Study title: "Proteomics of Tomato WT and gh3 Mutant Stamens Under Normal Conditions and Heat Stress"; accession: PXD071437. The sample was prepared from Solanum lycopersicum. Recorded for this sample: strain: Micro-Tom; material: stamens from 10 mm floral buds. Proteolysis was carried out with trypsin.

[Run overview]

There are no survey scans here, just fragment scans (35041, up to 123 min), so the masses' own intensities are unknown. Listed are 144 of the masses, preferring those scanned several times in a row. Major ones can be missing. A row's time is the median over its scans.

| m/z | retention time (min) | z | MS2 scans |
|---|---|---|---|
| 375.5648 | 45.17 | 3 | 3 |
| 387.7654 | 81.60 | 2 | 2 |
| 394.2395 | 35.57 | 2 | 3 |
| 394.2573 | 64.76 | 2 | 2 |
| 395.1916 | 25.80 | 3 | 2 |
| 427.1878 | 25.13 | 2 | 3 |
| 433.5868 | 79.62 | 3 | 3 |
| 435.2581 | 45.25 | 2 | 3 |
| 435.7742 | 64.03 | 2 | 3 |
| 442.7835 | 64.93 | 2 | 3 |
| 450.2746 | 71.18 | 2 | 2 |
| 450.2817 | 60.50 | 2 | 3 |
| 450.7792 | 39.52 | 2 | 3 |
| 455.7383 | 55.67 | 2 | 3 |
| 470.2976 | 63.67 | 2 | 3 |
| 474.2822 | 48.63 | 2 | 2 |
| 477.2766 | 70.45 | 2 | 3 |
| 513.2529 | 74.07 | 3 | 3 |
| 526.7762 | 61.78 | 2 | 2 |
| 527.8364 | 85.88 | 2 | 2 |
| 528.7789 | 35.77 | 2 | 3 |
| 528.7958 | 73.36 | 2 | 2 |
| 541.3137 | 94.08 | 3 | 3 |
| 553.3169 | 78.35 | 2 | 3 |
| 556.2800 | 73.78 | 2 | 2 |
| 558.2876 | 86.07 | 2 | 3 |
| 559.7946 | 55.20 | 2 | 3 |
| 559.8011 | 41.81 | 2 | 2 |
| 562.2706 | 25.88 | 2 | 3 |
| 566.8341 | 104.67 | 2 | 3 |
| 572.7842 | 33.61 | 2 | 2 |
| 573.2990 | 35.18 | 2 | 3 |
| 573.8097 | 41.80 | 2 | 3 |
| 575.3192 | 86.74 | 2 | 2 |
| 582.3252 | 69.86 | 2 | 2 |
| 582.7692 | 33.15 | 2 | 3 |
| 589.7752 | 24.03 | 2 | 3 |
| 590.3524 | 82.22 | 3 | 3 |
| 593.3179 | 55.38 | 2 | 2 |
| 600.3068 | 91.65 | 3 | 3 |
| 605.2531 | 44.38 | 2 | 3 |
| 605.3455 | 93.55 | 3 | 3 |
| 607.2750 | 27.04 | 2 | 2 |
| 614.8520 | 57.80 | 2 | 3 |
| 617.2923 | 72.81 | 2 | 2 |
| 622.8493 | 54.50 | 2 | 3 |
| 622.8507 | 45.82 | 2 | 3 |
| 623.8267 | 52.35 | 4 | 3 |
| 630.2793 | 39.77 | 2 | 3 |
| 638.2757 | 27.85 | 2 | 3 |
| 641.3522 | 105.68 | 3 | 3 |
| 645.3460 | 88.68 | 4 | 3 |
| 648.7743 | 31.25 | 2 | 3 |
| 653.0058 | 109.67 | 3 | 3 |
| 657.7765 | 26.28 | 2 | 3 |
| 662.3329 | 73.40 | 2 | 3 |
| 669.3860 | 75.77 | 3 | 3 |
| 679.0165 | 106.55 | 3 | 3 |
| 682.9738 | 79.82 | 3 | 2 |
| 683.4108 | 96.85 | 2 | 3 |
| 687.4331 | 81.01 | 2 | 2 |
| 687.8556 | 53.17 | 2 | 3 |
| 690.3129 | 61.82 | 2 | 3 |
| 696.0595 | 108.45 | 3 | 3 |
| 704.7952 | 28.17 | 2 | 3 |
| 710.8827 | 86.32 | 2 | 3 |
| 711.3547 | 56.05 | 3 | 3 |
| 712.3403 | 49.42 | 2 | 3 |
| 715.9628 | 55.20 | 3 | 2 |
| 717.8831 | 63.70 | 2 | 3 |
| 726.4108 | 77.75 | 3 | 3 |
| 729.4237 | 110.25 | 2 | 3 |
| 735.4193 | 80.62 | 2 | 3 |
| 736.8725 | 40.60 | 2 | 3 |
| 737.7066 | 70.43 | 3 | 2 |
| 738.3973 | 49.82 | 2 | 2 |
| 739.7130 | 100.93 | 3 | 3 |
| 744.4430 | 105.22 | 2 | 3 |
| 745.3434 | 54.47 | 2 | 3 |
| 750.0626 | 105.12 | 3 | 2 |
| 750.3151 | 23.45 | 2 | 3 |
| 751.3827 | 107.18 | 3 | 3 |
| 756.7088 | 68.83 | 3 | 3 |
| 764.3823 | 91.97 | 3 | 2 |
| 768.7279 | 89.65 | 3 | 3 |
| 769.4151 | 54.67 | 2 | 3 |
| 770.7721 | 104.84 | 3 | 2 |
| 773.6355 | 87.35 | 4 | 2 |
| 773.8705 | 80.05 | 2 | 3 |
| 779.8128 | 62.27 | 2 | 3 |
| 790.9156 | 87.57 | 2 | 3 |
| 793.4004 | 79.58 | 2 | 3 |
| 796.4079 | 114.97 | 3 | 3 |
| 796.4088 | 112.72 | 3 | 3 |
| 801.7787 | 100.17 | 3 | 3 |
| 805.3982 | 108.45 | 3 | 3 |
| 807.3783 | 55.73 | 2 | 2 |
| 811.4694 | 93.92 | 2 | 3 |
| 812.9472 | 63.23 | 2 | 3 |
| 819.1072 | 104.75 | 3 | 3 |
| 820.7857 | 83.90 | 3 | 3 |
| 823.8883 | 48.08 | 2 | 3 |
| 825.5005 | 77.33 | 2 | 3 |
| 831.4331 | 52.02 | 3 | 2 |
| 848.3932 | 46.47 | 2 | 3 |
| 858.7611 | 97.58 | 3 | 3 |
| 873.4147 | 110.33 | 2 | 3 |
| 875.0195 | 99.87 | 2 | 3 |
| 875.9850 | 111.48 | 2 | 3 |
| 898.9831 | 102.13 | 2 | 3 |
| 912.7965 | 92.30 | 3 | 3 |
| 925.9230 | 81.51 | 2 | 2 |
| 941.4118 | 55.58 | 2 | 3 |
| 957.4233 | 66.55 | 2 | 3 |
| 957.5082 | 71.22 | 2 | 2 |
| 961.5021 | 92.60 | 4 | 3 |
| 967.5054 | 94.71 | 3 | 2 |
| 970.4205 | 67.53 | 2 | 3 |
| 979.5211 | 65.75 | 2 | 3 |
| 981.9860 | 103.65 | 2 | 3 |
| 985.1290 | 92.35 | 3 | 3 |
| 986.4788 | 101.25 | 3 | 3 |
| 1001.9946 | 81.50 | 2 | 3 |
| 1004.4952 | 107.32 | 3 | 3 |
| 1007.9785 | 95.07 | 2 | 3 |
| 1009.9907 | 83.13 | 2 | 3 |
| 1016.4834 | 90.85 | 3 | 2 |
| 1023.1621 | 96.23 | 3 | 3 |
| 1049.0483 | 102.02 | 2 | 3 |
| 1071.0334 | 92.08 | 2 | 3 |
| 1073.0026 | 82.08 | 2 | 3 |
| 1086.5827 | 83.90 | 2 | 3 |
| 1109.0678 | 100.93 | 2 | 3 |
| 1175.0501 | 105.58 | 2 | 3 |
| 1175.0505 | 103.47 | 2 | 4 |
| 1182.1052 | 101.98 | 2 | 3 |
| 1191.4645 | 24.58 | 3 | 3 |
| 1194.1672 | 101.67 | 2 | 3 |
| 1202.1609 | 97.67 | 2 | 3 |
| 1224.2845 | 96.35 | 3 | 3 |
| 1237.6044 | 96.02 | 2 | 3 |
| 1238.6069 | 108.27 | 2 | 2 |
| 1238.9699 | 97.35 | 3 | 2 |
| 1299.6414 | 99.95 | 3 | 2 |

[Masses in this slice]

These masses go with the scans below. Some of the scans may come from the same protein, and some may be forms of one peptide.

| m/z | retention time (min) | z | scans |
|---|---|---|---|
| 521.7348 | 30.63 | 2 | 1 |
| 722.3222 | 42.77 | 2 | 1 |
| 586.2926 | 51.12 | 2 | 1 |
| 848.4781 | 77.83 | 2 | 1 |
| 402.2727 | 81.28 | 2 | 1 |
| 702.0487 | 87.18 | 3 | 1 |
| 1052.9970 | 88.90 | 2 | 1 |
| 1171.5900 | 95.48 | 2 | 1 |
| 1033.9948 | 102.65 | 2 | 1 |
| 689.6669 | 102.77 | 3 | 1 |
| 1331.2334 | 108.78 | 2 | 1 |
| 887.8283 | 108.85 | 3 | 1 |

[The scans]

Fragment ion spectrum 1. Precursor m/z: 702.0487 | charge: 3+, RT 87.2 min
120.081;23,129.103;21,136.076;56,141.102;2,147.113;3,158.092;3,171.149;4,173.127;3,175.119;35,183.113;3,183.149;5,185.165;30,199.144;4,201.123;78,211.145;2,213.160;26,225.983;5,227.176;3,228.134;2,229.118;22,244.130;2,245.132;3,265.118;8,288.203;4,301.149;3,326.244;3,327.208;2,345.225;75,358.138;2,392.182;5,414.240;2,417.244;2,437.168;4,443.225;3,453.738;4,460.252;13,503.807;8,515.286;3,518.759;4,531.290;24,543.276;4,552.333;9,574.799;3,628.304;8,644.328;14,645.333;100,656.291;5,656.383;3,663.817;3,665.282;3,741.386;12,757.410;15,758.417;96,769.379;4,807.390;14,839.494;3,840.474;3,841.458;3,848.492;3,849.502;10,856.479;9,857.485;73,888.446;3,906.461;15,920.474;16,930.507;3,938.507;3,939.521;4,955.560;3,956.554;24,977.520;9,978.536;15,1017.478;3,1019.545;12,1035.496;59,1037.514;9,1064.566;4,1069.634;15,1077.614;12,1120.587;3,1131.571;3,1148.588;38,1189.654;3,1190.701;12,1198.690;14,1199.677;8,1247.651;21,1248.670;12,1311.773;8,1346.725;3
ID: DIYTGDKLEIVVLNADGIR (0.99)
Protein: Proteasome subunit beta (LOC101266585, K4BB06)
Ion assignments: imm. Y (136.08) | y_1-NH3 (158.09) | VV-CO internal (171.15) | y_1 (175.12) | IV-CO internal (185.17) | VV internal (199.14) | a_2 (201.12) | IV internal (213.16) | LN internal (228.13) | b_2 (229.12) | DK internal (244.13) | YT internal (265.12) | y_2 (288.20) | GDK internal (301.15) | y_3 (345.23) | NADG internal (358.14) | b_3 (392.18) | YTGD internal (437.17) | y_4-NH3 (443.23) | b_8²⁺ (453.74) | y_4 (460.25) | y_5 (531.29) | b_10²⁺ (574.80) | y_6-NH3 (628.30) | y_6 (645.33) | y_12²⁺ (656.38) | b_6 (665.28) | y_7-NH3 (741.39) | y_7 (758.42) | y_8 (857.49) | b_8-H2O (888.45) | b_8 (906.46) | y_17²⁺ (938.51) | y_9-NH3 (939.52) | y_9 (956.55) | b_9-H2O (1017.48) | b_9 (1035.50) | y_10 (1069.63) | a_10 (1120.59) | b_10-NH3 (1131.57) | b_10 (1148.59) | y_11 (1198.69) | b_11 (1247.65) | y_12 (1311.77) | b_12 (1346.73)

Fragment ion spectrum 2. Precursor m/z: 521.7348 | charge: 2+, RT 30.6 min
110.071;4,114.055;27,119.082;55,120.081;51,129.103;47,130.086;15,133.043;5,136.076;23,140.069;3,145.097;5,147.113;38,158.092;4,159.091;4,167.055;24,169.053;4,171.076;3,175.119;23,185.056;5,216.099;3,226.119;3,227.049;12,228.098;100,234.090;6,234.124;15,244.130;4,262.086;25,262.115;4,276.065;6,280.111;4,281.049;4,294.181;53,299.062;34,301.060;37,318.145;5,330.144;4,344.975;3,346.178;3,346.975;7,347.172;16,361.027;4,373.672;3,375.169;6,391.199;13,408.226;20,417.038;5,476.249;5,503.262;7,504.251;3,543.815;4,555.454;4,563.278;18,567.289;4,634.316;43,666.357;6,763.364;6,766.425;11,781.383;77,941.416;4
ID: TC[+57.0215]FASATER (0.99)
Protein: Proteasome subunit beta (LOC101266585, K4BB06)
Ion assignments: imm. F (120.08) | imm. C(cam) (133.04) | y_1-NH3 (158.09) | y_1 (175.12) | a_2 (234.09) | b_2 (262.09) | y_7²⁺ (391.20) | y_4 (476.25) | y_5 (563.28) | y_6 (634.32) | y_7 (781.38) | y_8 (941.42)

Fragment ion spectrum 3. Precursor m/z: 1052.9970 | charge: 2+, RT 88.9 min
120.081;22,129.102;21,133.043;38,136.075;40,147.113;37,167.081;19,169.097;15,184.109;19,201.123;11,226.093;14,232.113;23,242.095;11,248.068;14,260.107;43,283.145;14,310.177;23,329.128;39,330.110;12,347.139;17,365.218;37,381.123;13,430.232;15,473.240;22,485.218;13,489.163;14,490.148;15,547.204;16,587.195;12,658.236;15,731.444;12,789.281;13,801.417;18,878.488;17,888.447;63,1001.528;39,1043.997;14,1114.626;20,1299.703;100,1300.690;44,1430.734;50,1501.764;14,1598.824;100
ID: QMSC[+57.0215]PAMGQLLSNTLYYK (0.99)
Protein: Proteasome subunit beta (LOC101266585, K4BB06)
Ion assignments: y_1-H2O (129.10) | imm. C(cam) (133.04) | imm. Y (136.08) | y_1 (147.11) | PA internal (169.10) | LS internal (201.12) | a_2 (232.11) | b_2-H2O (242.10) | SC[+57.0215] internal (248.07) | b_2 (260.11) | y_2 (310.18) | b_3-H2O (329.13) | b_3-NH3 (330.11) | b_3 (347.14) | y_3 (473.24) | PAMGQ internal (485.22) | b_4-H2O (489.16) | b_4-NH3 (490.15) | b_5-NH3 (587.20) | b_6-NH3 (658.24) | b_7-NH3 (789.28) | y_6 (801.42) | y_7 (888.45) | y_8 (1001.53) | precursor-H2O²⁺ (1044.00) | y_9 (1114.63) | y_11 (1299.70) | y_12 (1430.73) | y_13 (1501.76) | y_14 (1598.82)

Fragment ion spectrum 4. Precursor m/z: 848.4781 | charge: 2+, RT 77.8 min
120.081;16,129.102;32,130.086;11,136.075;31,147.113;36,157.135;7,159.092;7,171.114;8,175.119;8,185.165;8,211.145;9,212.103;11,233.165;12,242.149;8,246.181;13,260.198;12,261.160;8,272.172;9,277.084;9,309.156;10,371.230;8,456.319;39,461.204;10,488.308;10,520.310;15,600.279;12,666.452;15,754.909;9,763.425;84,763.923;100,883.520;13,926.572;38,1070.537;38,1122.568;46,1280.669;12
ID: VAPPNYQPYPLPLVK (0.90)
Protein: HMG box domain-containing protein (LOC101265586, A0A3Q7I9Y8)
Ion assignments: y_1-H2O (129.10) | y_1-NH3 (130.09) | imm. Y (136.08) | y_1 (147.11) | b_2 (171.11) | y_2 (246.18) | PPN internal (309.16) | y_4 (456.32) | PPNYQ internal (600.28) | y_6 (666.45) | y_13-NH3²⁺ (754.91) | y_13²⁺ (763.43) | y_13²⁺ 13C (763.92) | y_8 (926.57)

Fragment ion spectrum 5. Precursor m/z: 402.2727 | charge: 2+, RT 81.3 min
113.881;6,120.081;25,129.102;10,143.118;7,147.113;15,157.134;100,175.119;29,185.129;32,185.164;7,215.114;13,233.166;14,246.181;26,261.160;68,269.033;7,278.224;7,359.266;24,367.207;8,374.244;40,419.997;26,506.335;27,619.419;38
ID: ALLFLVK (0.50); AIIFLVK (0.50)
Leucine and isoleucine cannot be told apart here.
Protein: RING-type E3 ubiquitin transferase (A0A3Q7FAR2)
Ion assignments (first sequence): imm. F (120.08) | y_1-H2O (129.10) | y_1 (147.11) | a_2 (157.13) | b_2 (185.13) | LF-CO internal (233.17) | y_2 (246.18) | LF internal (261.16) | y_3 (359.27) | LLF internal (374.24) | y_4 (506.34) | y_5 (619.42)

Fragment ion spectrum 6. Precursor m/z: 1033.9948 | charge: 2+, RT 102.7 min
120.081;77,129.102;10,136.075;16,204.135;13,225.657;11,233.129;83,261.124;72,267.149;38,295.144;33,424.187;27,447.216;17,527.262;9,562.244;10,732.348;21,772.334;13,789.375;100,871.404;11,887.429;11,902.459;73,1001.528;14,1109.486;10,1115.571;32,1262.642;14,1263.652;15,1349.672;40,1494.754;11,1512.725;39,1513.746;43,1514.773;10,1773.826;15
ID: FFPYYSFNVLGGLDNEGK (0.99)
Protein: Proteasome subunit beta (LOC101266585, K4BB06)
Ion assignments: imm. F (120.08) | y_1-H2O (129.10) | imm. Y (136.08) | y_2 (204.14) | PY-CO internal (233.13) | PY internal (261.12) | a_2 (267.15) | b_2 (295.14) | PYY internal (424.19) | y_4 (447.22) | y_5 (562.24) | y_7 (732.35) | PYYSFN internal (772.33) | y_8 (789.38) | y_9 (902.46) | y_10 (1001.53) | y_11 (1115.57) | y_12 (1262.64) | y_12 13C (1263.65) | y_13 (1349.67) | y_14 (1512.73)

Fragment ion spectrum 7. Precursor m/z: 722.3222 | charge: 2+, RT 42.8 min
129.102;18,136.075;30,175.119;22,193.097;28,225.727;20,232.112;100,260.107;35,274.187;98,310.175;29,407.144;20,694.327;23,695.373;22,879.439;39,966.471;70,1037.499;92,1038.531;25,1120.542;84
ID: C[+57.0215]VM[+15.9949]ASSGFQADVR (0.99)
Protein: Proteasome subunit beta (LOC101266585, K4BB06)
Ion assignments: y_1 (175.12) | a_2 (232.11) | b_2 (260.11) | y_2 (274.19) | b_3 (407.14) | y_8 (879.44) | y_9 (966.47) | y_10 (1037.50) | y_11-CH4SO (1120.54)

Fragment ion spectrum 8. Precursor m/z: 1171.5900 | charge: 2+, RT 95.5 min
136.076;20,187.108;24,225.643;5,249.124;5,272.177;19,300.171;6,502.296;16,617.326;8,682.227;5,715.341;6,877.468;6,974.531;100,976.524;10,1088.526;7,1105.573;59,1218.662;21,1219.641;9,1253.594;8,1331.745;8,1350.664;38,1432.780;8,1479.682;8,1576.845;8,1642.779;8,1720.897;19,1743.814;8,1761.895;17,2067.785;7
ID: VGYSSQGSGSTLIMPFLDNQLK (0.90)
Protein: Proteasome subunit beta (LOC101266585, K4BB06)
Ion assignments: imm. Y (136.08) | y_4 (502.30) | y_5 (617.33) | PFLDNQ internal (715.34) | y_7 (877.47) | y_8 (974.53) | y_9 (1105.57) | y_10 (1218.66) | y_11 (1331.75) | y_12 (1432.78) | y_14 (1576.85) | y_16 (1720.90)

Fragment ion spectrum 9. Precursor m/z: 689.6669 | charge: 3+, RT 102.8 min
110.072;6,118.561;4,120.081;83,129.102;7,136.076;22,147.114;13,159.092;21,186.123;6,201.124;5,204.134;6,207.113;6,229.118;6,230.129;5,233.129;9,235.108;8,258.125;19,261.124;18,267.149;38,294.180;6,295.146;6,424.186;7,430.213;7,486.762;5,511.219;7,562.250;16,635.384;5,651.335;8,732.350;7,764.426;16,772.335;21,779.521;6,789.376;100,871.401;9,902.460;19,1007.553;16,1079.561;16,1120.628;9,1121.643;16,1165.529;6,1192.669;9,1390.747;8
Same neutral mass as scan 6, in a different charge state and at about the same time. Recurring here: that scan's b_2, y_2, y_5, y_7, y_8 and y_9.
ID: FFPYYSFNVLGGLDNEGK (0.90)
Protein: Proteasome subunit beta (LOC101266585, K4BB06)
Ion assignments: imm. F (120.08) | y_1-H2O (129.10) | imm. Y (136.08) | y_1 (147.11) | y_2-H2O (186.12) | LD-CO internal (201.12) | y_2 (204.13) | SF-CO internal (207.11) | LD internal (229.12) | PY-CO internal (233.13) | SF internal (235.11) | PY internal (261.12) | a_2 (267.15) | b_2 (295.15) | PYY internal (424.19) | PYYS internal (511.22) | y_5 (562.25) | y_7 (732.35) | y_8-NH3 (772.34) | y_8 (789.38) | y_9 (902.46) | b_9 (1165.53)

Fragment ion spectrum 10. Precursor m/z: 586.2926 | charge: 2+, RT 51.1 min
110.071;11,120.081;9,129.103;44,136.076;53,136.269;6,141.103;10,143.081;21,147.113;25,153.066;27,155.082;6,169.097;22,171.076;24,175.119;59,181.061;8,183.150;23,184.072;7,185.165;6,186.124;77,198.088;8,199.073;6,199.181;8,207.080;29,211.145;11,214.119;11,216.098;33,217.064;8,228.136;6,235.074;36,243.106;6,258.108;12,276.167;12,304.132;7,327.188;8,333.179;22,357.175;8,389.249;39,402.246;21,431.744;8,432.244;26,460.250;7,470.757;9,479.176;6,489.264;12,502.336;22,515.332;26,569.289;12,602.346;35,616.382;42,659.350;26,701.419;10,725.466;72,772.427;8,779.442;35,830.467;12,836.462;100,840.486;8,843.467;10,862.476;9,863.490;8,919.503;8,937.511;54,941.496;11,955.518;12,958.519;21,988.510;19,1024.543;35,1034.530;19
ID: M[+15.9949]STGYNILTR (0.99)
Protein: Proteasome subunit beta (LOC101266585, K4BB06)
Ion assignments: imm. Y (136.08) | b_2-CH4SO (171.08) | y_1 (175.12) | a_2 (207.08) | b_2-H2O (217.06) | b_2 (235.07) | y_2 (276.17) | y_3 (389.25) | y_8-H2O²⁺ (460.25) | y_4 (502.34) | y_5 (616.38) | y_6 (779.44) | y_7 (836.46) | y_8-H2O (919.50) | y_8 (937.51) | y_9 (1024.54)

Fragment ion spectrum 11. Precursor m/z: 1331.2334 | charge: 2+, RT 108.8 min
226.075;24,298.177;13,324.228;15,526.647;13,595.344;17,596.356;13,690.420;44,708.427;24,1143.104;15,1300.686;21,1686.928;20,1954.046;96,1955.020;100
ID: SPSPLLLPAVDAVTPLSESEAIDLVK (0.60)
Protein: Proteasome subunit beta (LOC101266585, K4BB06), if the peptide is right
Ion assignments: SPL internal (298.18) | PLL internal (324.23) | b_6 (595.34) | b_7-H2O (690.42) | b_7 (708.43) | y_12 (1300.69) | y_19 (1954.05)

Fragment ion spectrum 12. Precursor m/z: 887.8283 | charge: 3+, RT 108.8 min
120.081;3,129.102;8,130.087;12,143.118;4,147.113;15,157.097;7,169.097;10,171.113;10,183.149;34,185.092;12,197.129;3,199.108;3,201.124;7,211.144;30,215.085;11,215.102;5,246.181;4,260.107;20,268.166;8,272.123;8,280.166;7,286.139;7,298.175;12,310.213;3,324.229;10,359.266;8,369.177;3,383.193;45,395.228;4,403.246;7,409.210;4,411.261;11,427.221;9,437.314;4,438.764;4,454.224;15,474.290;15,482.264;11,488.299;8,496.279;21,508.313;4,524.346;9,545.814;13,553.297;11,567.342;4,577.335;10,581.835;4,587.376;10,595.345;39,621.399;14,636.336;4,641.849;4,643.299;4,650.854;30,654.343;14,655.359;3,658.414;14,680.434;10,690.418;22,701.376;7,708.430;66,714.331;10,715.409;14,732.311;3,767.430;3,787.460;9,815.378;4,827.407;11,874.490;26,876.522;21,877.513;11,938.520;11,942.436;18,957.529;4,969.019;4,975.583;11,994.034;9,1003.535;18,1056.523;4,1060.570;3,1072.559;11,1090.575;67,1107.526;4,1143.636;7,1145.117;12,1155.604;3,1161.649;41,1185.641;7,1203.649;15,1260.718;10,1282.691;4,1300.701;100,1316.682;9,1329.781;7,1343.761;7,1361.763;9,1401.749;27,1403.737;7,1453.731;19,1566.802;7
ID: SPSPLLLPAVDAVTPLSESEAIDLVK (0.99)
Protein: Proteasome subunit beta (LOC101266585, K4BB06)
Ion assignments: y_1-H2O (129.10) | y_1-NH3 (130.09) | AV-CO internal (143.12) | y_1 (147.11) | a_2 (157.10) | PA internal (169.10) | AV internal (171.11) | PL-CO internal (183.15) | b_2 (185.09) | TP internal (199.11) | VT internal (201.12) | PL internal (211.14) | VD internal (215.10) | y_2 (246.18) | PAV internal (268.17) | b_3 (272.12) | SPL-H2O internal (280.17) | AVD internal (286.14) | SPL internal (298.18) | PLL internal (324.23) | y_3 (359.27) | b_4 (369.18) | PAVD internal (383.19) | PSPL internal (395.23) | SPLL internal (411.26) | PLSE internal (427.22) | PLLL internal (437.31) | y_4 (474.29) | b_5 (482.26) | PSPLL internal (508.31) | PAVDAV internal (553.30) | b_6-H2O (577.34) | y_5 (587.38) | b_6 (595.35) | PSPLLL internal (621.40) | y_12-H2O²⁺ (641.85) | y_12²⁺ (650.85) | y_6 (658.41) | a_7 (680.43) | b_7-H2O (690.42) | y_13²⁺ (701.38) | b_7 (708.43) | y_7 (787.46) | y_8 (874.49) | b_9 (876.52) | y_19-NH3²⁺ (969.02) | b_10 (975.58) | y_9 (1003.54) | y_10-H2O (1072.56) | y_10 (1090.58) | b_12-H2O (1143.64) | b_12 (1161.65) | y_11-H2O (1185.64) | y_11 (1203.65) | b_13 (1260.72) | y_12-H2O (1282.69) | y_12 (1300.70) | b_14-H2O (1343.76) | b_14 (1361.76) | y_13 (1401.75)
Likely interfering peptide: GAMLGLDQPVIIHMLDIEPAAESLK (3+), giving b_3 (260.11) | y_9 (957.53) | y_12 (1316.68) | y_13 (1453.73)

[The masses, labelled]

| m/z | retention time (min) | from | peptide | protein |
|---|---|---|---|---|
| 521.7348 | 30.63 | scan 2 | TC[+57.0215]FASATER | Proteasome subunit beta (K4BB06) |
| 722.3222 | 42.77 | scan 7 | C[+57.0215]VM[+15.9949]ASSGFQADVR | Proteasome subunit beta (K4BB06) |
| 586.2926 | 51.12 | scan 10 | M[+15.9949]STGYNILTR | Proteasome subunit beta (K4BB06) |
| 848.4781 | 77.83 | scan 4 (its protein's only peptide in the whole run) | VAPPNYQPYPLPLVK | HMG box domain-containing protein (A0A3Q7I9Y8) (rests on one peptide) |
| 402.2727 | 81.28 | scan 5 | ALLFLVK (I or L uncertain) | RING-type E3 ubiquitin transferase (A0A3Q7FAR2) |
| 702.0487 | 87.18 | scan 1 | DIYTGDKLEIVVLNADGIR | Proteasome subunit beta (K4BB06) |
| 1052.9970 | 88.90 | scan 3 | QMSC[+57.0215]PAMGQLLSNTLYYK | Proteasome subunit beta (K4BB06) |
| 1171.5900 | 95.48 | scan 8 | VGYSSQGSGSTLIMPFLDNQLK | Proteasome subunit beta (K4BB06) |
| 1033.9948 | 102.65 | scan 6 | FFPYYSFNVLGGLDNEGK | Proteasome subunit beta (K4BB06) |
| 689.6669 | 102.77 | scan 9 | FFPYYSFNVLGGLDNEGK | Proteasome subunit beta (K4BB06) |
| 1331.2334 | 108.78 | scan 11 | SPSPLLLPAVDAVTPLSESEAIDLVK (uncertain) | Proteasome subunit beta (K4BB06), if the peptide is right |
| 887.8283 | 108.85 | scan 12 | SPSPLLLPAVDAVTPLSESEAIDLVK | Proteasome subunit beta (K4BB06) |

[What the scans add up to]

- Scans 1, 2, 3, 6, 7, 8, 9, 10 and 12: 8 peptides of Proteasome subunit beta (LOC101266585, K4BB06). These scans cover residues 35-44, 56-68, 88-105, 107-124 and 139-214 of its 223 residues. Scan 11 may belong here too.